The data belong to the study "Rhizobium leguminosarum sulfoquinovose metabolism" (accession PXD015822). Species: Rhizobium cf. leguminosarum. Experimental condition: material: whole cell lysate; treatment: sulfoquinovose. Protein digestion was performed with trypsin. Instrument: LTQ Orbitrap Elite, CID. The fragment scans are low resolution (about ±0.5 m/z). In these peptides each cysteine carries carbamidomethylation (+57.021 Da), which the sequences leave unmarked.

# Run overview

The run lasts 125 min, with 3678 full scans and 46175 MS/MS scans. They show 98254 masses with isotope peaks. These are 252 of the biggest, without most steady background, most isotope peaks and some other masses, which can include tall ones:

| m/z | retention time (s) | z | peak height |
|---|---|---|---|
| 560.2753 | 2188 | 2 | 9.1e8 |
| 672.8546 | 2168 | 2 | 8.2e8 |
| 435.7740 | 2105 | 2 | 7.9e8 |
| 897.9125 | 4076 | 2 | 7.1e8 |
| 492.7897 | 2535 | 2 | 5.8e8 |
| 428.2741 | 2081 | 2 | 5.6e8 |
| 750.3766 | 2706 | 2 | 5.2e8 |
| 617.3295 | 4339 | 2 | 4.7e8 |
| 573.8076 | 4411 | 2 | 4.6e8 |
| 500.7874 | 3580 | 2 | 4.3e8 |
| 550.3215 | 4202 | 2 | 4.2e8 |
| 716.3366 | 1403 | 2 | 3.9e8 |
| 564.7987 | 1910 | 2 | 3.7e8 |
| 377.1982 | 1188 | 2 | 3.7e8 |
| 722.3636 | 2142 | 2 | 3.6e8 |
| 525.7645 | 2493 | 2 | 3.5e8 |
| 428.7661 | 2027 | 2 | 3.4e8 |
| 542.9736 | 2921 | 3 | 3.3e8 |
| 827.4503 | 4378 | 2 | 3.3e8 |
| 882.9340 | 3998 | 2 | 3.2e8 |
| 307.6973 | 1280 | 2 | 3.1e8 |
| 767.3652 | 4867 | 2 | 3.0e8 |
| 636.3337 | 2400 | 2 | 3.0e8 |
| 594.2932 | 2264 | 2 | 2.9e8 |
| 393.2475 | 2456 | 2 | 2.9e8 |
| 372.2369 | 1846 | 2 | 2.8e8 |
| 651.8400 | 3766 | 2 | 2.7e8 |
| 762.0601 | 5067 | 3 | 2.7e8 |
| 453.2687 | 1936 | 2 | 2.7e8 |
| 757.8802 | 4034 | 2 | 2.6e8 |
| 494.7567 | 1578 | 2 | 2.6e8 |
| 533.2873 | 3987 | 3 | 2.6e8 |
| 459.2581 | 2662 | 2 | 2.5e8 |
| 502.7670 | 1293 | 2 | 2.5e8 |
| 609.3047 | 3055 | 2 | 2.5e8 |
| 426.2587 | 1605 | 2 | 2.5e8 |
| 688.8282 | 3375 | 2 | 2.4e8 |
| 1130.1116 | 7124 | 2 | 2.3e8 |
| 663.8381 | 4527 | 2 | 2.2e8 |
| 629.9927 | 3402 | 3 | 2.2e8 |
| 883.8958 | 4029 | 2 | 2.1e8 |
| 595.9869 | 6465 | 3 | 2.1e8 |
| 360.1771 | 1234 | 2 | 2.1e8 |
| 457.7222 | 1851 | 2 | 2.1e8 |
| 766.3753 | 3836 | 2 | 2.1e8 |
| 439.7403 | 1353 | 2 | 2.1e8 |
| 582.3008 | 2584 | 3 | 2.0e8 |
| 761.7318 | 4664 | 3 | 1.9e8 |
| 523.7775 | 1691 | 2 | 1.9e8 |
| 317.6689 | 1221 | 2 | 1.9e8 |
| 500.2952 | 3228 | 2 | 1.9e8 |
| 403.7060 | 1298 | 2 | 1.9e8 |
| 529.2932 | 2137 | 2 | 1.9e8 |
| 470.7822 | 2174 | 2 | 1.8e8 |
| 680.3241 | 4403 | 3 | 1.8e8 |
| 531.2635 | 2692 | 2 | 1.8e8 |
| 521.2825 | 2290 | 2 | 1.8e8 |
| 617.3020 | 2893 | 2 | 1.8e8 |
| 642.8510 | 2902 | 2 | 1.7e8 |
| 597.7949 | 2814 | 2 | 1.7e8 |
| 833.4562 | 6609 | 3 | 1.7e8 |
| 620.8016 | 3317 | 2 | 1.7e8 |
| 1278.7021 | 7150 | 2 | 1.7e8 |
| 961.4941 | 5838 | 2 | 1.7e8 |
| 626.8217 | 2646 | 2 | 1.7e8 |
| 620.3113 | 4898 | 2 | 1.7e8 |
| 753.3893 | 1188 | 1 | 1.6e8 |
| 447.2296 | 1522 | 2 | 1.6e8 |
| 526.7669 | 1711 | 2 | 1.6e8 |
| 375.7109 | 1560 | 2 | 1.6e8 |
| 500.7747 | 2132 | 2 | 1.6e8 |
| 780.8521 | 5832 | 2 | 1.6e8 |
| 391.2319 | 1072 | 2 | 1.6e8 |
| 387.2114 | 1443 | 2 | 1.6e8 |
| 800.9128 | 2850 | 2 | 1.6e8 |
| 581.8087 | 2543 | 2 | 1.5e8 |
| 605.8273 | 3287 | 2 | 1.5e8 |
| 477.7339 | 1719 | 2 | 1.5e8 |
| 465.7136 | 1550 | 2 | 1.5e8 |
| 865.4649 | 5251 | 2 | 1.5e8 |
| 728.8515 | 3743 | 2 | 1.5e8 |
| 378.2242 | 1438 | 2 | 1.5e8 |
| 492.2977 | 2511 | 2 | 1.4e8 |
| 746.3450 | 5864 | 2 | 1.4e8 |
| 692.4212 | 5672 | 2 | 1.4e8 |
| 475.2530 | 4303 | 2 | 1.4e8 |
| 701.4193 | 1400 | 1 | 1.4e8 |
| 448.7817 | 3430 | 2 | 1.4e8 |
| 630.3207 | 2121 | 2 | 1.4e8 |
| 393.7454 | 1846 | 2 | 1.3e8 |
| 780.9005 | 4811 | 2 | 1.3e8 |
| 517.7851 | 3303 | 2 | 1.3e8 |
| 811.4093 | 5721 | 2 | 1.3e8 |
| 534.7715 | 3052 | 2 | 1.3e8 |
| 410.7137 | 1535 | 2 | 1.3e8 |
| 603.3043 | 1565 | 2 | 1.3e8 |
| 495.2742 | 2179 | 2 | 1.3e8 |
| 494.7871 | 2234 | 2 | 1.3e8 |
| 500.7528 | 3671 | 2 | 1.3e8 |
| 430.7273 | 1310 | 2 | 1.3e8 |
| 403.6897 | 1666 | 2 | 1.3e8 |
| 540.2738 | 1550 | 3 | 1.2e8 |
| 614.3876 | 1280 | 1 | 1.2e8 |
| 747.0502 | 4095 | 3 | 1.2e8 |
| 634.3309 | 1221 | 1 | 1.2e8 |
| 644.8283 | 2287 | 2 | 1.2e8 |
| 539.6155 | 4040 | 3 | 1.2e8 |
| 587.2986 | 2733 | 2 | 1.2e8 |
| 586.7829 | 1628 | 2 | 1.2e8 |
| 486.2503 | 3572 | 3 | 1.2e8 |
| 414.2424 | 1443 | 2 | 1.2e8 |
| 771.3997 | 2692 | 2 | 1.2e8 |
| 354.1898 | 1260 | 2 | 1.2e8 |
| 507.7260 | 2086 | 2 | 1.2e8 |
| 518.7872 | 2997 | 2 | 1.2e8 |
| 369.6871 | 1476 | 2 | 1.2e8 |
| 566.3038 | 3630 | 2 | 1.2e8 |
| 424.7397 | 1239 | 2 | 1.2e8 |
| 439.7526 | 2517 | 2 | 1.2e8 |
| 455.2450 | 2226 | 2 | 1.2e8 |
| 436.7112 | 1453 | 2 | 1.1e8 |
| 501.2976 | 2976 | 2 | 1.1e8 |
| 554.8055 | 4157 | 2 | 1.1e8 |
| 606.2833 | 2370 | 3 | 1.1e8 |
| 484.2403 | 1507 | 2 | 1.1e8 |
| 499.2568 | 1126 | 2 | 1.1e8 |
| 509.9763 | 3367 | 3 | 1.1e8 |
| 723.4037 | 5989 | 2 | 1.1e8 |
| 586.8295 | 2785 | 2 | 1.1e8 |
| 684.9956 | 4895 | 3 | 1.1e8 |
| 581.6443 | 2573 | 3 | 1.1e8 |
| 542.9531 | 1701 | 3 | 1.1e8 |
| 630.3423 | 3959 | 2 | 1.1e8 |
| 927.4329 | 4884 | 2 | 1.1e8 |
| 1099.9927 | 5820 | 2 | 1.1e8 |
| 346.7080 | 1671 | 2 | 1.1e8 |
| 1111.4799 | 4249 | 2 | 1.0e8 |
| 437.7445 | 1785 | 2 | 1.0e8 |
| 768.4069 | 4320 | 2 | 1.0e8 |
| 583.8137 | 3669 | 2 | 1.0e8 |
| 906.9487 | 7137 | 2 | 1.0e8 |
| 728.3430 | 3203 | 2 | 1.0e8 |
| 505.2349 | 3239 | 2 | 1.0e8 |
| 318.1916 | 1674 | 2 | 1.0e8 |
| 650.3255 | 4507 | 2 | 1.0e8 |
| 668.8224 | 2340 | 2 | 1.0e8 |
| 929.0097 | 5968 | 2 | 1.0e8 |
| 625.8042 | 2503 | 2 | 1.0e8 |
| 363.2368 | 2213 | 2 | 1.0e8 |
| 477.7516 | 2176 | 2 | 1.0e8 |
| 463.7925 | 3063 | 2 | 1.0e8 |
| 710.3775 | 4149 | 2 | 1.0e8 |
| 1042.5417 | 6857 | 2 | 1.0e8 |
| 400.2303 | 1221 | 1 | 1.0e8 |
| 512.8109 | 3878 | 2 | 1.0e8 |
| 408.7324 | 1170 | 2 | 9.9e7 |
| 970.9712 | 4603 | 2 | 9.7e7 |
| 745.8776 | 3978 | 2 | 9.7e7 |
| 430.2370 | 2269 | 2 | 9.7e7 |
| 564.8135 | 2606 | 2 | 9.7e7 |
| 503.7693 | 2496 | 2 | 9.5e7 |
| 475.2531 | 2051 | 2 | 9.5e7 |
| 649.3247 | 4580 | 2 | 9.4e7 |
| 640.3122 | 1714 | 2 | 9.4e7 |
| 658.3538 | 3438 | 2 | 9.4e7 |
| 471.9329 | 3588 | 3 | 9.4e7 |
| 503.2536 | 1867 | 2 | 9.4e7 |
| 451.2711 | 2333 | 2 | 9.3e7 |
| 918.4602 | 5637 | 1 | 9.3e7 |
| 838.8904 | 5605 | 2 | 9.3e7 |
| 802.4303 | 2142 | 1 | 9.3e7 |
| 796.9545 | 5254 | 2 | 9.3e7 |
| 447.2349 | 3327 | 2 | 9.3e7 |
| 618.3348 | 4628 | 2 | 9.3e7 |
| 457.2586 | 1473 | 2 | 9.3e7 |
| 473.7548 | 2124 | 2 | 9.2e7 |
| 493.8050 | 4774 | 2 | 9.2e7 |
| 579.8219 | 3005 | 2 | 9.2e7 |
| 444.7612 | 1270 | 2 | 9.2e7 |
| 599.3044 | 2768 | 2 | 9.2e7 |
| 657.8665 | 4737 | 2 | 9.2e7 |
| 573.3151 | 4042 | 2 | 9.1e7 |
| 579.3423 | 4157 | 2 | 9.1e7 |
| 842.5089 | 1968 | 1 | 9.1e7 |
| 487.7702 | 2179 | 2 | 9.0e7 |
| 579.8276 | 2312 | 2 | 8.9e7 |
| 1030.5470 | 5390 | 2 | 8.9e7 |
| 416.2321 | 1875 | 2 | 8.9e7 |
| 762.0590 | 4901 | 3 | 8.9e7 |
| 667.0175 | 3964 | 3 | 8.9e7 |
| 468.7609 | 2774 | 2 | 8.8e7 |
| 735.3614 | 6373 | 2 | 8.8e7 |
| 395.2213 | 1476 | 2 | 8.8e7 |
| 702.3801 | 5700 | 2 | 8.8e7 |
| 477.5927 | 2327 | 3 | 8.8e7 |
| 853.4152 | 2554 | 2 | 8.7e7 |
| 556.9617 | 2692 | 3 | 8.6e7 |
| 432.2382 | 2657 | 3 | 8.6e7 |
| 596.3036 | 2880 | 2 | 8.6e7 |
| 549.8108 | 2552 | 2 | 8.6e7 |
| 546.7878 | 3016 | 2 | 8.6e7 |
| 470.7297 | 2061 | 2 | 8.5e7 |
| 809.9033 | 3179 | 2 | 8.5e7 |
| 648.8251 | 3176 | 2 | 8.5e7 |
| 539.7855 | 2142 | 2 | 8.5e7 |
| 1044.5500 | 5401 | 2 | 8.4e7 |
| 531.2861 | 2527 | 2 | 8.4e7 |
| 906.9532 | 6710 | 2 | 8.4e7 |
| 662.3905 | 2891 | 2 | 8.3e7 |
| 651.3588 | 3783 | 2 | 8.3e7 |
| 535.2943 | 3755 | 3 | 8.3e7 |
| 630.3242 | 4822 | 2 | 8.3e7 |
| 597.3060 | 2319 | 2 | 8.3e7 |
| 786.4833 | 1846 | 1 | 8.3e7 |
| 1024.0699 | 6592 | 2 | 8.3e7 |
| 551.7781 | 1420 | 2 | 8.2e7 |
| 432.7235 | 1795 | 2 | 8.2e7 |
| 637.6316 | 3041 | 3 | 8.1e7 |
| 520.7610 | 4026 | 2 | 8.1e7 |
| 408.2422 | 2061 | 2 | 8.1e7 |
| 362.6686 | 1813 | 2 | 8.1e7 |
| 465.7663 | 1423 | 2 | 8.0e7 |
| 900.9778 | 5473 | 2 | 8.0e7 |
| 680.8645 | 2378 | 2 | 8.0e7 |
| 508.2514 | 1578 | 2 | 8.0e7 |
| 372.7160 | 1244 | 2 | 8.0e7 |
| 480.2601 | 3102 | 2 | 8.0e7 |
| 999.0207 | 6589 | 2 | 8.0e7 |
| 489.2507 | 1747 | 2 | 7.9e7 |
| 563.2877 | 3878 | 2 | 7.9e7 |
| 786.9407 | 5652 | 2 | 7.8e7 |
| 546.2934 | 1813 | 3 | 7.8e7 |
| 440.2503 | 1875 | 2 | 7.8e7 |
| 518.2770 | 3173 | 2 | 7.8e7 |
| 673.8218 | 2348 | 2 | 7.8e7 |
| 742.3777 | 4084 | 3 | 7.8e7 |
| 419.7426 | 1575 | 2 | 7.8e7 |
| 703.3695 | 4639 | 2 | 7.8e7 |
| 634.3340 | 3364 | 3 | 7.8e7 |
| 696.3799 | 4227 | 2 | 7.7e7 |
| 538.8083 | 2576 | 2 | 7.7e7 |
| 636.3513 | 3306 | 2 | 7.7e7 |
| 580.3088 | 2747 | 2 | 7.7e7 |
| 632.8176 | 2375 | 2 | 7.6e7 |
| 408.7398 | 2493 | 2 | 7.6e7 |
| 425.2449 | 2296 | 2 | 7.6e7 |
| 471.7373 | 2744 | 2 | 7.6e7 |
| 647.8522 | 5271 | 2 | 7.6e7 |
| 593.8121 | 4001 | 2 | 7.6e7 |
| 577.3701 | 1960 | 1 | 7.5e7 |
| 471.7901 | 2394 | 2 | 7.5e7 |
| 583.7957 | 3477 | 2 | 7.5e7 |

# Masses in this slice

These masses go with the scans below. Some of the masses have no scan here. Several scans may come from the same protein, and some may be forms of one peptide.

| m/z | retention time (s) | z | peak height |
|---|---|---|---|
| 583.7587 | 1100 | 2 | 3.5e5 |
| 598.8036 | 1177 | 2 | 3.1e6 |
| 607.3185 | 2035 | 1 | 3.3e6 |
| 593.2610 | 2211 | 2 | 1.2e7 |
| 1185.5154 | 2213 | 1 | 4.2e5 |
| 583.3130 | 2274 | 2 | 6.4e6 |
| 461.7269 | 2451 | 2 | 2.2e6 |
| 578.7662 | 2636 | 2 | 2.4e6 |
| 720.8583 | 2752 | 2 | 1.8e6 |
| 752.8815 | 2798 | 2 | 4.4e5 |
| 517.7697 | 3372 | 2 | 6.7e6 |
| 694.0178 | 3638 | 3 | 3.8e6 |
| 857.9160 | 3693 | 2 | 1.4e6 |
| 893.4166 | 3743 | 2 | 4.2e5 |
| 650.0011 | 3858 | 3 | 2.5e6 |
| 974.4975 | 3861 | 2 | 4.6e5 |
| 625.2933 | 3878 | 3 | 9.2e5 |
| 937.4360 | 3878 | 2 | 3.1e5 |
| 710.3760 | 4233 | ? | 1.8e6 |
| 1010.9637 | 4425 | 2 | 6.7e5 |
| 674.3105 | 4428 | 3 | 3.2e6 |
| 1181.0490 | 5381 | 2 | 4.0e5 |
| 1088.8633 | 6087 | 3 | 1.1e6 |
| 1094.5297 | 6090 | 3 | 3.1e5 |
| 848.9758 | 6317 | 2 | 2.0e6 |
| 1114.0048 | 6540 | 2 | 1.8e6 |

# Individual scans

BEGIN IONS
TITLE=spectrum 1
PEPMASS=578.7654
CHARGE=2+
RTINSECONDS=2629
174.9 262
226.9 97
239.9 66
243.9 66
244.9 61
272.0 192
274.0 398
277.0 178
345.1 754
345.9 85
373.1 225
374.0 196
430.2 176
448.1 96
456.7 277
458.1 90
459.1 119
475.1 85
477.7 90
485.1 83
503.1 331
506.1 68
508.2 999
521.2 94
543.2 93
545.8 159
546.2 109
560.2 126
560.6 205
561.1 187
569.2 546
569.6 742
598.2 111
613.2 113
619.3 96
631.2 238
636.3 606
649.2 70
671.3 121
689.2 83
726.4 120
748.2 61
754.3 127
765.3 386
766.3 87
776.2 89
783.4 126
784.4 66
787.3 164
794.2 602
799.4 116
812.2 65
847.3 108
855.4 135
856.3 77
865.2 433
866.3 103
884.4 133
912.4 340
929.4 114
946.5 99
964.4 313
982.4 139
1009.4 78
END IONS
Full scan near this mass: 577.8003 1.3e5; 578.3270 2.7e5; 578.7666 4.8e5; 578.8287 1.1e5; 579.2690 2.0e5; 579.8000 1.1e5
Top hit: EDFEQYAVR
Posterior probability: 0.99
Competing matches: -
Source protein: Glutathione hydrolase proenzyme (ggt, A0A7Y2R197, Rhizobium laguerreae)
Ion assignments:
y1+	174.9
y2+	274.0
y3+	345.1
y4+	508.2
y5+	636.3
y6+	765.3
y7+	912.4
y7++	456.7
b4+	521.2
b5+	649.2
b6+	812.2
b8+	982.4
y5-NH3+	619.3
y6-NH3+	748.2
y8-H2O+	1009.4
b2-H2O+	226.9
b4-H2O+	503.1
b5-H2O+	631.2
b6-H2O+	794.2
b7-H2O+	865.2
b8-H2O+	964.4
precursor-H2O++	569.6
y6+ isotope	766.3
b7-H2O+ isotope	866.3

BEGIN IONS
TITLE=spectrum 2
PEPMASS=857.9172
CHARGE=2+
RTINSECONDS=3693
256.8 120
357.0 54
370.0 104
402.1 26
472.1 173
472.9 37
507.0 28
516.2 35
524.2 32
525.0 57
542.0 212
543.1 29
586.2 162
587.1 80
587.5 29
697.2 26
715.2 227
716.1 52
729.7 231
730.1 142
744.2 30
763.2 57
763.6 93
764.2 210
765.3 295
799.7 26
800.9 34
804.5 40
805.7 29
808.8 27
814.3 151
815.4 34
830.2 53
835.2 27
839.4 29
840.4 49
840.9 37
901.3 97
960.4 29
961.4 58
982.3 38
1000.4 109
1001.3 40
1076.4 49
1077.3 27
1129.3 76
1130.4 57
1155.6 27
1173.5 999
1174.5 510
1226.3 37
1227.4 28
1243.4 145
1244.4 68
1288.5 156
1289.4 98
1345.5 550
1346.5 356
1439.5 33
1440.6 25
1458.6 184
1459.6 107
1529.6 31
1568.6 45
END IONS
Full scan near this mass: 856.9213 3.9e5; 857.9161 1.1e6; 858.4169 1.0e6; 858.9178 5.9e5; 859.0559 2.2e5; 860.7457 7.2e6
Top hit: NAALGDPDFVENPVEK
Posterior probability: 0.99
Competing matches: -
Source protein: Glutathione hydrolase proenzyme (ggt, A0A7Y2R197, Rhizobium laguerreae)
Ion assignments:
y4+	472.1
y5+	586.2
y6+	715.2
y7+	814.3
y8+	961.4
y9+	1076.4
y10+	1173.5
y11+	1288.5
y12+	1345.5
y13+	1458.6
y13++	729.7
y14+	1529.6
y14++	765.3
y15++	800.9
b3+	256.8
b4+	370.0
b6+	542.0
b9+	901.3
b10+	1000.4
b11+	1129.3
b12+	1243.4
b14+	1439.5
b15+	1568.6
y3-H2O+	357.0
y6-H2O+	697.2
b6-H2O+	524.2
b6-NH3+	525.0
b10-H2O+	982.3
b12-NH3+	1226.3
y4+ isotope	472.9
b6+ isotope	543.1
y5+ isotope	587.1
y6+ isotope	716.1
y7+ isotope	815.4
b10+ isotope	1001.3
y9+ isotope	1077.3
b11+ isotope	1130.4
y10+ isotope	1174.5
b12-NH3+ isotope	1227.4
b12+ isotope	1244.4
y11+ isotope	1289.4
y12+ isotope	1346.5
y13+ isotope	1459.6

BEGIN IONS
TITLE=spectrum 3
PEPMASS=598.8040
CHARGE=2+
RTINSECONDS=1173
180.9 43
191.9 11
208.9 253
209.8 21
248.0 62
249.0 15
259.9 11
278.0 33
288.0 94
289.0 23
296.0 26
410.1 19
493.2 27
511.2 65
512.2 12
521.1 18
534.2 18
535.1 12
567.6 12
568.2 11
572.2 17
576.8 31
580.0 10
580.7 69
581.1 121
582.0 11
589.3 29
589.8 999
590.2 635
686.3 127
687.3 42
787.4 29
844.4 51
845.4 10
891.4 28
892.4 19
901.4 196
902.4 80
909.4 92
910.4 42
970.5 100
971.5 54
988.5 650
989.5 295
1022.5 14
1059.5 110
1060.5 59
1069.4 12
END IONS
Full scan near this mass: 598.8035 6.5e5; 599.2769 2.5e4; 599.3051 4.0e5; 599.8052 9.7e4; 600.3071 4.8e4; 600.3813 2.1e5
Top hit: HASGGTPTAELR
Posterior probability: 0.99
Competing matches: -
Source protein: Succinate dehydrogenase flavoprotein subunit (HLI17_23120, A0A7Y2R847, Rhizobium laguerreae)
Ion assignments:
y2+	288.0
y5+	589.3
y6+	686.3
y7+	787.4
y8+	844.4
y9+	901.4
y10+	988.5
y11+	1059.5
b2+	208.9
b3+	296.0
b6+	511.2
b10+	909.4
y10-H2O+	970.5
b3-H2O+	278.0
b6-H2O+	493.2
b10-H2O+	891.4
precursor-H2O++	589.8
b6+ isotope	512.2
y6+ isotope	687.3
y8+ isotope	845.4
b10-H2O+ isotope	892.4
y9+ isotope	902.4
b10+ isotope	910.4
y10+ isotope	989.5
y11+ isotope	1060.5

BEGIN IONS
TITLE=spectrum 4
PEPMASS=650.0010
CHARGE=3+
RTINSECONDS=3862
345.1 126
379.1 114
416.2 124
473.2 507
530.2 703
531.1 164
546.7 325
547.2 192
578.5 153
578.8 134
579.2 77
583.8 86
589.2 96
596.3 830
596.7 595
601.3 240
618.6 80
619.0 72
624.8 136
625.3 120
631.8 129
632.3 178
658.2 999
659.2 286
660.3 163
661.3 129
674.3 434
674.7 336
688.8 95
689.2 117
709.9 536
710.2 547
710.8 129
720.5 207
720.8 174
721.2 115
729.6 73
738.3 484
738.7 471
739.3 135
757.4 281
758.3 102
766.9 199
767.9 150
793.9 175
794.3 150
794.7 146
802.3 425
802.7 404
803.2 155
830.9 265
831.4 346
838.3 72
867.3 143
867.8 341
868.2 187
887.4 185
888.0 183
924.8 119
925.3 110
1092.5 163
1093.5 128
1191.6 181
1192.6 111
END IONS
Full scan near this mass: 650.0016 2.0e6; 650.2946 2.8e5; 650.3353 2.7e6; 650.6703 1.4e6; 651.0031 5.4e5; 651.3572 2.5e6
Top hit: YVDHSYDVIVVGAGGAGLR
Posterior probability: 0.99
Competing matches: -
Source protein: Succinate dehydrogenase flavoprotein subunit (HLI17_23120, A0A7Y2R847, Rhizobium laguerreae)
Ion assignments:
y3+	345.1
y4+	416.2
y5+	473.2
y6+	530.2
y7+	601.3
y8+	658.2
y9+	757.4
y9++	379.1
b9+	1092.5
b9++	546.7
b10+	1191.6
b10++	596.3
b12++	674.7
b13++	710.2
b14++	738.3
b15++	766.9
b16++	802.3
b17++	831.4
b18++	887.4
y6+ isotope	531.1
y8+ isotope	659.2
y9+ isotope	758.3
b9+ isotope	1093.5
b10+ isotope	1192.6

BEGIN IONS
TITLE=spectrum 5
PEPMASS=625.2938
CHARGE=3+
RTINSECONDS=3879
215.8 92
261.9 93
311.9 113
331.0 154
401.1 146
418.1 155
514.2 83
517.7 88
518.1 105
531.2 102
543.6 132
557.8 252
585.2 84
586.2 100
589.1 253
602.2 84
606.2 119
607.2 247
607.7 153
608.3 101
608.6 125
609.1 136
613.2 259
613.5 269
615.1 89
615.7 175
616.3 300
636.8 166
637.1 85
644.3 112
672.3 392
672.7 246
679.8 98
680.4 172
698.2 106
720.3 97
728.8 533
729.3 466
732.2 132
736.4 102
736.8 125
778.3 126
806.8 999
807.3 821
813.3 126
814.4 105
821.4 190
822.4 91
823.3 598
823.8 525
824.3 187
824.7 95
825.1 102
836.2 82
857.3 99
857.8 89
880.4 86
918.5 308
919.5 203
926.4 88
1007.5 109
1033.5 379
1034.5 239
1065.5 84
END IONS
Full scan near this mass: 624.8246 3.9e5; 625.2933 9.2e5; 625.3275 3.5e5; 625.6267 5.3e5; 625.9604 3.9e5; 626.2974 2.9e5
Top hit: CTGVIAWCLDDGTIHR
Posterior probability: 0.99
Competing matches: -
Source protein: Succinate dehydrogenase flavoprotein subunit (HLI17_23120, A0A7Y2R847, Rhizobium laguerreae)
Ion assignments:
y6+	698.2
y7+	813.3
y8+	926.4
y9++	543.6
y10++	636.8
y11++	672.3
y12++	728.8
y13++	778.3
y14++	806.8
y15++	857.3
b4+	418.1
b6+	602.2
b10++	589.1
y6-H2O+	680.4
b5+ or b9++	531.2

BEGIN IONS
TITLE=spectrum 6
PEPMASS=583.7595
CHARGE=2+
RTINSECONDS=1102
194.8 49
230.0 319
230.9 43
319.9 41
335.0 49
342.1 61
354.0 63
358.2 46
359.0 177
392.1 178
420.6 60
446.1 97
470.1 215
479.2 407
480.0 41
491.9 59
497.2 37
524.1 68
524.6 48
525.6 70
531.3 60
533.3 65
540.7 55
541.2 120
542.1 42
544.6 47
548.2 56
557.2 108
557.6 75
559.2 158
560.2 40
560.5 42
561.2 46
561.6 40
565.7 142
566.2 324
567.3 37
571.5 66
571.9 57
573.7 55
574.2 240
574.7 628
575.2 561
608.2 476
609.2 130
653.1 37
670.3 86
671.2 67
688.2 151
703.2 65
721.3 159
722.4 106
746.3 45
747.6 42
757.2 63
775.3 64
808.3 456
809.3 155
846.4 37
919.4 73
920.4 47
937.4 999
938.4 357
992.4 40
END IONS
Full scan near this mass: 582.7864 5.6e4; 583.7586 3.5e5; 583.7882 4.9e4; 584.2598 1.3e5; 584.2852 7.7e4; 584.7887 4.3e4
Top hit: TQESLESGCR
Posterior probability: 0.99
Competing matches: -
Source protein: Succinate dehydrogenase flavoprotein subunit (HLI17_23120, A0A7Y2R847, Rhizobium laguerreae)
Ion assignments:
y2+	335.0
y3+	392.1
y4+	479.2
y5+	608.2
y6+	721.3
y7+	808.3
y8+	937.4
y9++	533.3
b2+	230.0
b3+	359.0
b4+	446.1
b5+	559.2
b6+	688.2
b7+	775.3
b9+	992.4
y6-H2O+	703.2
y8-H2O+	919.4
b3-NH3+	342.1
b5-H2O+	541.2
b6-H2O+	670.3
b7-H2O+	757.2
precursor-H2O++	574.7
y4+ isotope	480.0
b5+ isotope	560.2
y5+ isotope	609.2
y7+ isotope	809.3
y8+ isotope	938.4

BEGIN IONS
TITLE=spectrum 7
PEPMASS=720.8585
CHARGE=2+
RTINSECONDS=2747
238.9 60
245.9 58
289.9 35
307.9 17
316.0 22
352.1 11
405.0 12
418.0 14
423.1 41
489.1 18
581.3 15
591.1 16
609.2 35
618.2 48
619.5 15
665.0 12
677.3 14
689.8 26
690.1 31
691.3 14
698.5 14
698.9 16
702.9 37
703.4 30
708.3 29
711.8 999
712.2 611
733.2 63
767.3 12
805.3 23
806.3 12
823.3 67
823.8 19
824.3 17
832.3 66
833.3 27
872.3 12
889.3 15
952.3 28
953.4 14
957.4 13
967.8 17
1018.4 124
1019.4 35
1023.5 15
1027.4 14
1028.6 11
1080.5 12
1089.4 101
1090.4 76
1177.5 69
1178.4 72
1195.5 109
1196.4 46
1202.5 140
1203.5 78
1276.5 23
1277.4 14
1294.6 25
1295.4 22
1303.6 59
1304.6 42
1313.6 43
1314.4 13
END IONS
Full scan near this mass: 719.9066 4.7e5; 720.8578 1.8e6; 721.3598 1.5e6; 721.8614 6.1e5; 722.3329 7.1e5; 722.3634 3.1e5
Top hit: HTLAWVN(deam)EAGDVK
Posterior probability: 0.99
Competing matches: -
Source protein: Succinate dehydrogenase flavoprotein subunit (HLI17_23120, A0A7Y2R847, Rhizobium laguerreae)
Ion assignments:
y2+	245.9
y6+	618.2
y7+	733.2
y8+	832.3
y9+	1018.4
y10+	1089.4
y11+	1202.5
y12+	1303.6
b2+	238.9
b4+	423.1
b5+	609.2
b6+	708.3
b7+	823.3
b8+	952.3
b11+	1195.5
b12+	1294.6
b7-H2O+	805.3
b11-H2O+	1177.5
b11-NH3+	1178.4
b12-H2O+	1276.5
precursor-H2O++	711.8
y8+ isotope	833.3
b8+ isotope	953.4
y9+ isotope	1019.4
y10+ isotope	1090.4
b11+ isotope	1196.4
y11+ isotope	1203.5
b12+ isotope	1295.4
y12+ isotope	1304.6

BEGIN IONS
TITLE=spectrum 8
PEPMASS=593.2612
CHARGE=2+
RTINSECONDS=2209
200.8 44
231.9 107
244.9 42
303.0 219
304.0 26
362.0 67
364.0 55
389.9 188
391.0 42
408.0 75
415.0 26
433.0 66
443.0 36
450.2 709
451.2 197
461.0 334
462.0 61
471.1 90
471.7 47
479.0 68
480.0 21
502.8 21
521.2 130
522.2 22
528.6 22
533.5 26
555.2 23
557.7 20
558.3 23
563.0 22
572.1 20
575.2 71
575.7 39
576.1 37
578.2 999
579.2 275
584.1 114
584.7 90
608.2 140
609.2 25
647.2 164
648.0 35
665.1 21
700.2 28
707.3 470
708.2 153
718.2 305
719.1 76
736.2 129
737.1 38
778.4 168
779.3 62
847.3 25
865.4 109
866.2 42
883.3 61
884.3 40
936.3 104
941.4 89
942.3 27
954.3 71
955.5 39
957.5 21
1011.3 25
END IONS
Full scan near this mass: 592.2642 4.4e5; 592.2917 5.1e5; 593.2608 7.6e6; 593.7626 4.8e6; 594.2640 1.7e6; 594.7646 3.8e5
Top hit: EDYAEGAFAGR
Posterior probability: 0.99
Competing matches: -
Source protein: Succinate dehydrogenase flavoprotein subunit (HLI17_23120, A0A7Y2R847, Rhizobium laguerreae)
Ion assignments:
y2+	231.9
y3+	303.0
y4+	450.2
y5+	521.2
y6+	578.2
y7+	707.3
y8+	778.4
y9+	941.4
y9++	471.1
b2+	244.9
b3+	408.0
b4+	479.0
b5+	608.2
b6+	665.1
b7+	736.2
b8+	883.3
b9+	954.3
b10+	1011.3
b4-H2O+	461.0
b6-H2O+	647.2
b7-H2O+	718.2
b8-H2O+	865.4
b9-H2O+	936.3
y8++ or b3-H2O+	389.9
precursor-H2O++	584.1
y4+ isotope	451.2
b4-H2O+ isotope	462.0
b4+ isotope	480.0
y5+ isotope	522.2
y6+ isotope	579.2
b5+ isotope	609.2
b6-H2O+ isotope	648.0
y7+ isotope	708.2
b7-H2O+ isotope	719.1
b7+ isotope	737.1
y8+ isotope	779.3
b8-H2O+ isotope	866.2
b8+ isotope	884.3
y9+ isotope	942.3
b9+ isotope	955.5

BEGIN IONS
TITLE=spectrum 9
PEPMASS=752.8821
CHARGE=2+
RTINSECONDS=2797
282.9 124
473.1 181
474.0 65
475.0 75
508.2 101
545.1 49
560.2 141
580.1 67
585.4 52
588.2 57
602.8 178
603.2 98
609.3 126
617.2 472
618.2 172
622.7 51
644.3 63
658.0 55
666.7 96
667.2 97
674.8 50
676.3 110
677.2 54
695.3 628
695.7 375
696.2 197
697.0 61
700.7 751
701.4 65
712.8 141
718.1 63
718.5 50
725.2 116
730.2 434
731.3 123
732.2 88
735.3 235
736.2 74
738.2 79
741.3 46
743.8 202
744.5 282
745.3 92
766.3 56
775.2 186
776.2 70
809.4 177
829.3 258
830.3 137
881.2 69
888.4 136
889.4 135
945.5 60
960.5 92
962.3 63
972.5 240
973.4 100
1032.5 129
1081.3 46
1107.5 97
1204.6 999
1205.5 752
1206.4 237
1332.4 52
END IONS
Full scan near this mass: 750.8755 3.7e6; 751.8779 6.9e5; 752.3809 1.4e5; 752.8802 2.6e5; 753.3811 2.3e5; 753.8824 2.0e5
Top hit: DGKPFMVIGSPGGSR
Posterior probability: 0.99
Competing matches: -
Source protein: Glutathione hydrolase proenzyme (ggt, A0A7Y2R197, Rhizobium laguerreae)
Ion assignments:
y5+	473.1
y6+	560.2
y7+	617.2
y8+	730.2
y9+	829.3
y10+	960.5
y11+	1107.5
y12+	1204.6
y12++	602.8
y13++	666.7
y14++	695.3
b5+	545.1
b6+	676.3
b7+	775.2
b8+	888.4
b9+	945.5
b10+	1032.5
precursor-H2O++	743.8
y5+ isotope	474.0
y7+ isotope	618.2
b6+ isotope	677.2
y8+ isotope	731.3
b7+ isotope	776.2
y9+ isotope	830.3
y12+ isotope	1205.5

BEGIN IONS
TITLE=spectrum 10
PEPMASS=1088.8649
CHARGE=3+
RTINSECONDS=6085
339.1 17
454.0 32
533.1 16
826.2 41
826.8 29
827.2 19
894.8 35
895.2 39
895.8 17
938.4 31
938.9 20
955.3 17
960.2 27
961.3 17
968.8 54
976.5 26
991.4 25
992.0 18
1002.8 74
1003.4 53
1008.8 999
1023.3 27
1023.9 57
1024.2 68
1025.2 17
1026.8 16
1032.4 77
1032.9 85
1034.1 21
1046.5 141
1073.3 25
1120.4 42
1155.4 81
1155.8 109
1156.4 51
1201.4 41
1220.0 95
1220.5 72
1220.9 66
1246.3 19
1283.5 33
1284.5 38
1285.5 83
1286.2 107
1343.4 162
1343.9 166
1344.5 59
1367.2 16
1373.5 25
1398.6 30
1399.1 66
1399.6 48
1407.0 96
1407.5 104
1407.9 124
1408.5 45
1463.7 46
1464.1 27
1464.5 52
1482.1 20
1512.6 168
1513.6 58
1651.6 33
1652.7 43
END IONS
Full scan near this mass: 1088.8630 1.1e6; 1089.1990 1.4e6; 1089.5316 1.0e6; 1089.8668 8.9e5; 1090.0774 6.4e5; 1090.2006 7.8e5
Top hit: AGLPLQDMEFVQFHPTGIYGSGCLITEGAR
Posterior probability: 0.99
Competing matches: -
Source protein: Succinate dehydrogenase flavoprotein subunit (HLI17_23120, A0A7Y2R847, Rhizobium laguerreae)
Ion assignments:
y9+	976.5
y11+	1120.4
y12+	1283.5
y16+	1651.6
y17++	895.2
y18++	968.8
y19++	1032.9
y21++	1155.8
y22++	1220.0
y23++	1285.5
y24++	1343.4
y25++	1407.5
y26++	1463.7
y27++	1512.6
y27+++	1008.8
b11+	1201.4
y10-NH3+ or y28+++	1046.5

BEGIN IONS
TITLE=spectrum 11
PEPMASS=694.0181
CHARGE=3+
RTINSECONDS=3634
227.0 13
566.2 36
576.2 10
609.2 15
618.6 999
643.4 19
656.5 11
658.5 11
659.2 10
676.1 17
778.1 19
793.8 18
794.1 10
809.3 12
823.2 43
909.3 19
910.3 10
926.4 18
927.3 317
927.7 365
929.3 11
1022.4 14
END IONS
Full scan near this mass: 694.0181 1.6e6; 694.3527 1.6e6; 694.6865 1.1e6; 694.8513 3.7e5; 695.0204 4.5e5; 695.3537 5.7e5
Top hit: IIPGLMAVGEAGCASVHGANR
Posterior probability: 0.60
Competing matches: -
Source protein: Succinate dehydrogenase flavoprotein subunit (HLI17_23120, A0A7Y2R847, Rhizobium laguerreae), if the peptide is right
Ion assignments:
y19++	927.7
y19+++	618.6
b17-H2O++	823.2

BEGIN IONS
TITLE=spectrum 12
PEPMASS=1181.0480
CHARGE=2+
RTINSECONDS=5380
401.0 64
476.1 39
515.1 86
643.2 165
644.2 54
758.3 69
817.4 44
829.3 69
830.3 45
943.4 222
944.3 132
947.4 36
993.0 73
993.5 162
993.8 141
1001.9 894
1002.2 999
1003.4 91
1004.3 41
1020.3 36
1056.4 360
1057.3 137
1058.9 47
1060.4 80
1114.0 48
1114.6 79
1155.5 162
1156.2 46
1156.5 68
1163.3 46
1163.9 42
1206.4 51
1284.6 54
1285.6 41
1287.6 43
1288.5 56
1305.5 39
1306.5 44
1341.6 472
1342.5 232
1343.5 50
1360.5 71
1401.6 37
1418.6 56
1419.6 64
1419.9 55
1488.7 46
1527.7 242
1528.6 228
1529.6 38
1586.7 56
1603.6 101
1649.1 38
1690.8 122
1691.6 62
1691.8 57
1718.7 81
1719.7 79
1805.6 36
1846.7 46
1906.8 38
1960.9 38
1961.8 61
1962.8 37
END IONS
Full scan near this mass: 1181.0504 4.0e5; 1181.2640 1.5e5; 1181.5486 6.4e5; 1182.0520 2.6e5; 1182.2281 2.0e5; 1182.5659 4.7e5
Top hit: MGGIPTNYWGEVLNADGANPER
Posterior probability: 0.99
Competing matches: -
Source protein: Succinate dehydrogenase flavoprotein subunit (HLI17_23120, A0A7Y2R847, Rhizobium laguerreae)
Ion assignments:
y4+	515.1
y7+	758.3
y8+	829.3
y9+	943.4
y10+	1056.4
y11+	1155.5
y12+	1284.6
y13+	1341.6
y14+	1527.7
y15+	1690.8
y18++	1001.9
b9+	1020.3
b11+	1206.4
b12+	1305.5
b13+	1418.6
b15+	1603.6
b16+	1718.7
b18+	1846.7
b19+	1960.9
b8-NH3+	817.4
b10-NH3+	1060.4
b12-H2O+	1287.6
b12-NH3+	1288.5
b13-NH3+	1401.6
b15-NH3+	1586.7
y6+ or a7+	643.2
y8+ isotope	830.3
y9+ isotope	944.3
y10+ isotope	1057.3
y12+ isotope	1285.6
y13+ isotope	1342.5
y14+ isotope	1528.6
b16+ isotope	1719.7

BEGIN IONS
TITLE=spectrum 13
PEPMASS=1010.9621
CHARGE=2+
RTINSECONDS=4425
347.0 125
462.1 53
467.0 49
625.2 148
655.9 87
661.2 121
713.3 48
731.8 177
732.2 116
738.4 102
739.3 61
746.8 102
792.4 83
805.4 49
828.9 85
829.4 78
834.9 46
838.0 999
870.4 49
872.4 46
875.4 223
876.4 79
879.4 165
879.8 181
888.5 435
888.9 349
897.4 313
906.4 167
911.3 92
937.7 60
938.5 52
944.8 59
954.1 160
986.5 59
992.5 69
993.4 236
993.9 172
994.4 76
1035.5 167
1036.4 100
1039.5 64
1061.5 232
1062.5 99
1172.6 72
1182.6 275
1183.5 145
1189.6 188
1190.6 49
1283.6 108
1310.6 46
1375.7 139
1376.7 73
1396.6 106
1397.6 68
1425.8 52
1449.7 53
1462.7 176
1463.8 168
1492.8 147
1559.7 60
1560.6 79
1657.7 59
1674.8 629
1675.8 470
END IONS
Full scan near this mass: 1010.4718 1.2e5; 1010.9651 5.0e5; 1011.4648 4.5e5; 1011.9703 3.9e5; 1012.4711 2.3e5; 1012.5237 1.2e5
Top hit: NMTPDSWQWHLYDTVK
Posterior probability: 0.99
Competing matches: -
Source protein: Succinate dehydrogenase flavoprotein subunit (HLI17_23120, A0A7Y2R847, Rhizobium laguerreae)
Ion assignments:
y4+	462.1
y5+	625.2
y6+	738.4
y7+	875.4
y8+	1061.5
y9+	1189.6
y10+	1375.7
y11+	1462.7
y11++	731.8
y13+	1674.8
y15++	954.1
b3+	347.0
b10+	1283.6
b11+	1396.6
y9-NH3+	1172.6
y12-NH3+	1560.6
y13-H2O++ or b13-H2O++	828.9
y13++ or b13++	838.0
y14-H2O++ or b14-H2O++	879.4
y14++ or b14++	888.5
y6+ isotope	739.3
y7+ isotope	876.4
y8+ isotope	1062.5
y9+ isotope	1190.6
y10+ isotope	1376.7
b11+ isotope	1397.6
y11+ isotope	1463.8
y13+ isotope	1675.8

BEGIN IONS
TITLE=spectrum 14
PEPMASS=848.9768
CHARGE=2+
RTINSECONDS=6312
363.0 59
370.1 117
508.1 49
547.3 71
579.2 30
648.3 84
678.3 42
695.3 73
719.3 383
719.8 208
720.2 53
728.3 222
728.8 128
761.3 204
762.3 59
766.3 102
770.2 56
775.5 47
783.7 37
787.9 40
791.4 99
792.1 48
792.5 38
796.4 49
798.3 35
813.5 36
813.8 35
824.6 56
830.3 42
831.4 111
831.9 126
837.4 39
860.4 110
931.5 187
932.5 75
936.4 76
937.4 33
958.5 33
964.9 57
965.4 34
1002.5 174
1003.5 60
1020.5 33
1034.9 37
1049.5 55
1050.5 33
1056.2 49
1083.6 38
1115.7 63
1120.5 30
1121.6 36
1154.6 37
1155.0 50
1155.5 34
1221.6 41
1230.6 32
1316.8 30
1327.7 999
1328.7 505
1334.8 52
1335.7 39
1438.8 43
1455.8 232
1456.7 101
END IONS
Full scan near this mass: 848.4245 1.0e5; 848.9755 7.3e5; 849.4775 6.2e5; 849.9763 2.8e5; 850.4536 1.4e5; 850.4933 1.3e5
Top hit: LQQPDLAAVLTAISEK
Posterior probability: 0.99
Competing matches: -
Source protein: Glutathione hydrolase proenzyme (ggt, A0A7Y2R197, Rhizobium laguerreae)
Ion assignments:
y3+	363.0
y5+	547.3
y6+	648.3
y7+	761.3
y8+	860.4
y9+	931.5
y10+	1002.5
y11+	1115.7
y12+	1230.6
y13+	1327.7
y14+	1455.8
y14++	728.3
b3+	370.1
b6+	695.3
b7+	766.3
b8+	837.4
b9+	936.4
b10+	1049.5
b12+	1221.6
b13+	1334.8
y14-H2O++	719.3
b6-NH3+	678.3
b13-H2O+	1316.8
y7+ isotope	762.3
y9+ isotope	932.5
b9+ isotope	937.4
y10+ isotope	1003.5
b10+ isotope	1050.5
y13+ isotope	1328.7
b13+ isotope	1335.7
y14+ isotope	1456.7

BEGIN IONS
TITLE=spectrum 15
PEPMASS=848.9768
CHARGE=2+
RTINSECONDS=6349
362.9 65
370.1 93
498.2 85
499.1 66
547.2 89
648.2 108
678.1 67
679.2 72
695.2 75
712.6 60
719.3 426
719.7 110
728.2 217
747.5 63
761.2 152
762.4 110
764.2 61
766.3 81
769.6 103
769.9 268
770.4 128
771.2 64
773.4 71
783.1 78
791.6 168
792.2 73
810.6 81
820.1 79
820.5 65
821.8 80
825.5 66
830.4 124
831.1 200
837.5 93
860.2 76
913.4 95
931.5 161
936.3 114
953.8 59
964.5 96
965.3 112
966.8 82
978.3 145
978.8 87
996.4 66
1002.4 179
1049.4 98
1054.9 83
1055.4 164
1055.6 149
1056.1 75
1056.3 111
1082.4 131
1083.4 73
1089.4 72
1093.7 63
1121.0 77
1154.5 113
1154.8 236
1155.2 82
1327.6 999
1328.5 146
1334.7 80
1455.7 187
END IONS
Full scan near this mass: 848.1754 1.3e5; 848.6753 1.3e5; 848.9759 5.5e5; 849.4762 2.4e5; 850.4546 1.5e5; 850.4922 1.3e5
Same precursor as scan 14. The peaks in common include that scan's y5+, y6+, y7+, y9+, y10+, y13+, y14+ and y14++.
Top hit: LQQPDLAAVLTAISEK
Posterior probability: 0.99
Competing matches: -
Source protein: Glutathione hydrolase proenzyme (ggt, A0A7Y2R197, Rhizobium laguerreae)
Ion assignments:
y5+	547.2
y6+	648.2
y7+	761.2
y9+	931.5
y10+	1002.4
y13+	1327.6
y14+	1455.7
y14++	728.2
b3+	370.1
b6+	695.2
b7+	766.3
b8+	837.5
b9+	936.3
b10+	1049.4
b13+	1334.7
y9-H2O+	913.4
y14-H2O++	719.3
b6-NH3+	678.1
y13+ isotope	1328.5

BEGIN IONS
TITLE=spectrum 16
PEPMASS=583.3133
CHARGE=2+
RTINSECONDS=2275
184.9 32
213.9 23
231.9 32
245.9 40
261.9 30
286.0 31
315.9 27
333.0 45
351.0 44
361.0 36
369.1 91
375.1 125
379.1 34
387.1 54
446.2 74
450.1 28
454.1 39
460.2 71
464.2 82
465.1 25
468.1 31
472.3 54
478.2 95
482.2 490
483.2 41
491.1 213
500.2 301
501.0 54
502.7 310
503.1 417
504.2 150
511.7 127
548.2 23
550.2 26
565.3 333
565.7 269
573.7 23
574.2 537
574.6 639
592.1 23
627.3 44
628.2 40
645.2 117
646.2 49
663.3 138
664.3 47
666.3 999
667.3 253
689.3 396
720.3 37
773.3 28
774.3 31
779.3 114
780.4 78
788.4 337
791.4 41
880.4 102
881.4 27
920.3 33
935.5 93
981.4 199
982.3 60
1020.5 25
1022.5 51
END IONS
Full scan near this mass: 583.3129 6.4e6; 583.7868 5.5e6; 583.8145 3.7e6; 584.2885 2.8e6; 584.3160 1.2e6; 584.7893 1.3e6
Top hit: AITTIYGAEAR
Posterior probability: 0.99
Competing matches: -
Source protein: Succinate dehydrogenase flavoprotein subunit (HLI17_23120, A0A7Y2R847, Rhizobium laguerreae)
Ion assignments:
y3+	375.1
y4+	446.2
y5+	503.1
y6+	666.3
y7+	779.3
y8+	880.4
y9+	981.4
y9++	491.1
b3+	286.0
b4+	387.1
b5+	500.2
b6+	663.3
b7+	720.3
b8+	791.4
b9+	920.3
b4-H2O+	369.1
b6-H2O+	645.2
b8-H2O+	773.3
a5+	472.3
b5-H2O+ or y9-H2O++	482.2
precursor-H2O++	574.6
b5+ isotope	501.0
y5+ isotope	504.2
b6-H2O+ isotope	646.2
b6+ isotope	664.3
y6+ isotope	667.3
y8+ isotope	881.4
y9+ isotope	982.3

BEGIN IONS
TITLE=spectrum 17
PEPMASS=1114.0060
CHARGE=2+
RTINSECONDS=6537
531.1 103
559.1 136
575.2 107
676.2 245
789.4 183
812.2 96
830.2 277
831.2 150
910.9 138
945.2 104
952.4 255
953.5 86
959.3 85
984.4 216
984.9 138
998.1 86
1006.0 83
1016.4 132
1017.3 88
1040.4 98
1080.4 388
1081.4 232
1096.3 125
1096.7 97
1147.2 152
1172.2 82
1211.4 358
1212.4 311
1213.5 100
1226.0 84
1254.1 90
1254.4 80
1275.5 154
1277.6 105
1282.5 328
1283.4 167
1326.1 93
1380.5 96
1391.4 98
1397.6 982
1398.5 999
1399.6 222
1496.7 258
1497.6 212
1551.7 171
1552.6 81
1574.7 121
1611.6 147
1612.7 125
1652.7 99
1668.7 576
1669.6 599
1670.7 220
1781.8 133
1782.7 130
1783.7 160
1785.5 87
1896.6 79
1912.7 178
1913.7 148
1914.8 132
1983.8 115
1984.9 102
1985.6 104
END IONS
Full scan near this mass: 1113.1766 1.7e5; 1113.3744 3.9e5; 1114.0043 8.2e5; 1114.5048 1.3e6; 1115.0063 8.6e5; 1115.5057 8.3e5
Top hit: GSDWLGDVDAMQYLTMEAPK
Posterior probability: 0.99
Competing matches: -
Source protein: Succinate dehydrogenase flavoprotein subunit (HLI17_23120, A0A7Y2R847, Rhizobium laguerreae)
Ion assignments:
y5+	575.2
y6+	676.2
y7+	789.4
y8+	952.4
y9+	1080.4
y10+	1211.4
y11+	1282.5
y12+	1397.6
y13+	1496.7
y14+	1611.6
y15+	1668.7
y16+	1781.8
y17++	984.4
b5+	559.1
b8+	830.2
b9+	945.2
b10+	1016.4
b11+	1147.2
b12+	1275.5
b14+	1551.7
b15+	1652.7
b16+	1783.7
b17+	1912.7
b18+	1983.8
y12-NH3+	1380.5
b8-H2O+	812.2
a5+	531.1
b8+ isotope	831.2
y8+ isotope	953.5
b10+ isotope	1017.3
y9+ isotope	1081.4
y10+ isotope	1212.4
y11+ isotope	1283.4
y12+ isotope	1398.5
y13+ isotope	1497.6
b14+ isotope	1552.6
y14+ isotope	1612.7
y15+ isotope	1669.6
y16+ isotope	1782.7
b17+ isotope	1913.7
b18+ isotope	1984.9

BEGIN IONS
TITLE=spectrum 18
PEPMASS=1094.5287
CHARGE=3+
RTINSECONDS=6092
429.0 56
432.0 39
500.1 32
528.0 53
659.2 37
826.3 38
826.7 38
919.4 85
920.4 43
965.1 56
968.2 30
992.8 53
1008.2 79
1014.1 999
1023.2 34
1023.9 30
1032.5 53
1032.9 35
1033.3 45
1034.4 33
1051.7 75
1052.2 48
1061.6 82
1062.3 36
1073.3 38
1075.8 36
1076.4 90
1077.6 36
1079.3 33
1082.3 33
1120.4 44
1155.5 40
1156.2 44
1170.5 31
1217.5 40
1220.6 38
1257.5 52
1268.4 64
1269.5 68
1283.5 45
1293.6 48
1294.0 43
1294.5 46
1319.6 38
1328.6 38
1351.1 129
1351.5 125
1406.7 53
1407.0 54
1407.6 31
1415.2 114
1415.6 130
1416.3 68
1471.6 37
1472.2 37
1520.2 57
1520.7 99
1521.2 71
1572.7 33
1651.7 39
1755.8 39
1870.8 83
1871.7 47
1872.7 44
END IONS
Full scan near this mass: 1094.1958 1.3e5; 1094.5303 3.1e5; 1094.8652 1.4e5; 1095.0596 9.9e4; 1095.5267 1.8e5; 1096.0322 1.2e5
Top hit: AGLPLQDM(ox)EFVQFHPTGIYGSGCLITEGAR as its M+1 isotope
Posterior probability: 0.85
Competing matches: -
Source protein: Succinate dehydrogenase flavoprotein subunit (HLI17_23120, A0A7Y2R847, Rhizobium laguerreae)
Ion assignments:
y8+	919.4
y11+	1120.4
y12+	1283.5
y16+	1651.7
y16++	826.3
y19++	1032.5
y20++	1082.3
y21++	1155.5
y23++	1293.6
y24++	1351.1
y25++	1415.6
y26++	1471.6
y27++	1520.2
y27+++	1014.1
b11+	1217.5
b12-NH3+	1328.6
y8+ isotope	920.4

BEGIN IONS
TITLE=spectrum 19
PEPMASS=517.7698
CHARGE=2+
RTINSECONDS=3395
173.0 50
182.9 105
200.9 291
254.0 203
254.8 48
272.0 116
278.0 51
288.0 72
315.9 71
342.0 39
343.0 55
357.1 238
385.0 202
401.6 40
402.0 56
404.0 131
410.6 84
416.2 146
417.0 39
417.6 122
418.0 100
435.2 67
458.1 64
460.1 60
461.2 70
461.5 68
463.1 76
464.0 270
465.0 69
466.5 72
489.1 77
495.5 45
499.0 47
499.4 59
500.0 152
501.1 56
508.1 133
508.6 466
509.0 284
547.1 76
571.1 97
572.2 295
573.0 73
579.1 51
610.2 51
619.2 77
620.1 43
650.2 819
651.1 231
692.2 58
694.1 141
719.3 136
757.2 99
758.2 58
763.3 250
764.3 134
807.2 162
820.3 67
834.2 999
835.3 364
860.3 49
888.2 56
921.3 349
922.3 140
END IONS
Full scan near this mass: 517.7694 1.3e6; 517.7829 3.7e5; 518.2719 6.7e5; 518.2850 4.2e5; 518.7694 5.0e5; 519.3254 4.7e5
Top hit: ISAIWGEMK
Posterior probability: 0.99
Competing matches: -
Source protein: Succinate dehydrogenase flavoprotein subunit (HLI17_23120, A0A7Y2R847, Rhizobium laguerreae)
Ion assignments:
y2+	278.0
y4+	464.0
y5+	650.2
y6+	763.3
y7+	834.2
y7++	417.6
y8+	921.3
y8++	461.2
b2+	200.9
b3+	272.0
b4+	385.0
b5+	571.1
b7+	757.2
b8+	888.2
b2-H2O+	182.9
b3-H2O+	254.0
b6-H2O+	610.2
a2+	173.0
a4+	357.1
a8+	860.3
precursor-H2O++	508.6
y4+ isotope	465.0
y5+ isotope	651.1
b7+ isotope	758.2
y6+ isotope	764.3
y7+ isotope	835.3
y8+ isotope	922.3

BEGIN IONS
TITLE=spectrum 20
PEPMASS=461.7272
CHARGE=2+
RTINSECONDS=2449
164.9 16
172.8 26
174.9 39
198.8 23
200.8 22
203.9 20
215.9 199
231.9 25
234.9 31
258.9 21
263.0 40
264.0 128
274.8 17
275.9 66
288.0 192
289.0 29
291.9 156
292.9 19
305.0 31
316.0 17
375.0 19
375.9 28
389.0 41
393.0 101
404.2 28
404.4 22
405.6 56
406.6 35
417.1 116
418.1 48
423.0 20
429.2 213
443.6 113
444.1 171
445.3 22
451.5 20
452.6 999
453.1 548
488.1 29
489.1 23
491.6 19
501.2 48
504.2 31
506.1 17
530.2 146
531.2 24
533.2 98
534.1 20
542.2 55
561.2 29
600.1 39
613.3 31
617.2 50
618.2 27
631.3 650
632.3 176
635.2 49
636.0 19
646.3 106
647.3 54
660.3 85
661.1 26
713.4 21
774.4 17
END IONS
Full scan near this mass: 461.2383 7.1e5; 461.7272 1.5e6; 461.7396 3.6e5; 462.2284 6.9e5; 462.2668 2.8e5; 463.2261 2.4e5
Top hit: CMTLEIR
Posterior probability: 0.98
Competing matches: -
Source protein: Succinate dehydrogenase flavoprotein subunit (HLI17_23120, A0A7Y2R847, Rhizobium laguerreae)
Ion assignments:
y2+	288.0
y3+	417.1
y4+	530.2
y5+	631.3
b2+	291.9
b3+	393.0
b4+	506.1
b5+	635.2
y5-H2O+	613.3
b3-H2O+	375.0
b4-H2O+	488.1
b5-H2O+	617.2
a2+	264.0
precursor-H2O++	452.6
y4+ isotope	531.2
y5+ isotope	632.3
b5+ isotope	636.0

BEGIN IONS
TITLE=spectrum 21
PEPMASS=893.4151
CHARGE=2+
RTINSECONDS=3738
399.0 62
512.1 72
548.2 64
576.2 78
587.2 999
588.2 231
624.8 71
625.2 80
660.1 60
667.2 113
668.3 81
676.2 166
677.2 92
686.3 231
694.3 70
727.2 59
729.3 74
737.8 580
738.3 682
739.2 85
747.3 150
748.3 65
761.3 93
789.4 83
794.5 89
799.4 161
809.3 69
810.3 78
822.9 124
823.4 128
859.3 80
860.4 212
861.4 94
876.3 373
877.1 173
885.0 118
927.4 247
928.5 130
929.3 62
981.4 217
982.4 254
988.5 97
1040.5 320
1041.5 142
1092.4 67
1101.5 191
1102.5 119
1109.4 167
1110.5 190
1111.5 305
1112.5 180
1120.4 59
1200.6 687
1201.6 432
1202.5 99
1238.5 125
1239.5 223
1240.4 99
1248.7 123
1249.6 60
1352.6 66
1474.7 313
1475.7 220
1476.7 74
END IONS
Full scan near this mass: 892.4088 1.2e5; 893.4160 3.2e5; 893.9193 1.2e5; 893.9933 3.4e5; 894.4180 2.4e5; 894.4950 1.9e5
Top hit: EGFTLEQGDAASFAGSAK
Posterior probability: 0.90
Competing matches: -
Source protein: Glutathione hydrolase proenzyme (ggt, A0A7Y2R197, Rhizobium laguerreae)
Ion assignments:
y7+	667.2
y8+	738.3
y9+	809.3
y11+	981.4
y12+	1109.4
y13+	1238.5
y14++	676.2
b5+	548.2
y12-NH3+	1092.4
b11-H2O+	1101.5
y8+ isotope	739.2
b11-H2O+ isotope	1102.5

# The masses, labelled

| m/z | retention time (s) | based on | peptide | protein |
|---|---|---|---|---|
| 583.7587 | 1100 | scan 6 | TQESLESGCR | Succinate dehydrogenase flavoprotein subunit (A0A7Y2R847) |
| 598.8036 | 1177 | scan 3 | HASGGTPTAELR | Succinate dehydrogenase flavoprotein subunit (A0A7Y2R847) |
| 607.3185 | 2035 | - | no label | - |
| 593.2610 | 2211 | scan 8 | EDYAEGAFAGR | Succinate dehydrogenase flavoprotein subunit (A0A7Y2R847) |
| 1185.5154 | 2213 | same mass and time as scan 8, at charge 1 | EDYAEGAFAGR | Succinate dehydrogenase flavoprotein subunit (A0A7Y2R847) |
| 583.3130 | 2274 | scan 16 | AITTIYGAEAR | Succinate dehydrogenase flavoprotein subunit (A0A7Y2R847) |
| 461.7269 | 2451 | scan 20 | CMTLEIR | Succinate dehydrogenase flavoprotein subunit (A0A7Y2R847) |
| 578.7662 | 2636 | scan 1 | EDFEQYAVR | ggt |
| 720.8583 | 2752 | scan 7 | HTLAWVN(deam)EAGDVK | Succinate dehydrogenase flavoprotein subunit (A0A7Y2R847) |
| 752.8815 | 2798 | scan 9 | DGKPFMVIGSPGGSR | ggt |
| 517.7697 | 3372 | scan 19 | ISAIWGEMK | Succinate dehydrogenase flavoprotein subunit (A0A7Y2R847) |
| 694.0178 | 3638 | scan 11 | IIPGLMAVGEAGCASVHGANR (uncertain) | Succinate dehydrogenase flavoprotein subunit (A0A7Y2R847), if the peptide is right |
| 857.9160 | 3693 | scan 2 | NAALGDPDFVENPVEK | ggt |
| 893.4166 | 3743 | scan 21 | EGFTLEQGDAASFAGSAK | ggt |
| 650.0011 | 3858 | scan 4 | YVDHSYDVIVVGAGGAGLR | Succinate dehydrogenase flavoprotein subunit (A0A7Y2R847) |
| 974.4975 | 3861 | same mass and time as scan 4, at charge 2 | YVDHSYDVIVVGAGGAGLR | Succinate dehydrogenase flavoprotein subunit (A0A7Y2R847) |
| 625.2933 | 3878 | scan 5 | CTGVIAWCLDDGTIHR | Succinate dehydrogenase flavoprotein subunit (A0A7Y2R847) |
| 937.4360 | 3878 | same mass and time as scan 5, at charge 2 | CTGVIAWCLDDGTIHR | Succinate dehydrogenase flavoprotein subunit (A0A7Y2R847) |
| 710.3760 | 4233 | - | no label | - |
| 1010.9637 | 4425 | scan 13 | NMTPDSWQWHLYDTVK | Succinate dehydrogenase flavoprotein subunit (A0A7Y2R847) |
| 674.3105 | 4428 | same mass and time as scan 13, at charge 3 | NMTPDSWQWHLYDTVK | Succinate dehydrogenase flavoprotein subunit (A0A7Y2R847) |
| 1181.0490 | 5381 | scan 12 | MGGIPTNYWGEVLNADGANPER | Succinate dehydrogenase flavoprotein subunit (A0A7Y2R847) |
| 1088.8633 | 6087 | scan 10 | AGLPLQDMEFVQFHPTGIYGSGCLITEGAR | Succinate dehydrogenase flavoprotein subunit (A0A7Y2R847) |
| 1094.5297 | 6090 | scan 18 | AGLPLQDM(ox)EFVQFHPTGIYGSGCLITEGAR as its M+1 isotope | Succinate dehydrogenase flavoprotein subunit (A0A7Y2R847) |
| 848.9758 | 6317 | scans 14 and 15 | LQQPDLAAVLTAISEK | ggt |
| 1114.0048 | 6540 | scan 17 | GSDWLGDVDAMQYLTMEAPK | Succinate dehydrogenase flavoprotein subunit (A0A7Y2R847) |

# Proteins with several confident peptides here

- Scans 1, 2, 9, 14, 15 and 21: 5 peptides of Glutathione hydrolase proenzyme (ggt, A0A7Y2R197, Rhizobium laguerreae). These scans cover residues 165-182, 208-223, 251-259, 324-339 and 456-470 of its 578 residues.
- Scans 3, 4, 5, 6, 7, 8, 10, 12, 13, 16, 17, 18, 19 and 20: 13 peptides of Succinate dehydrogenase flavoprotein subunit (HLI17_23120, A0A7Y2R847, Rhizobium laguerreae). These scans cover residues 15-33, 71-106, 191-206, 243-272, 306-312, 370-391, 462-473, 489-498, 500-508, 536-546, 556-566 and 574-586 of its 613 residues. Scan 11 may belong here too.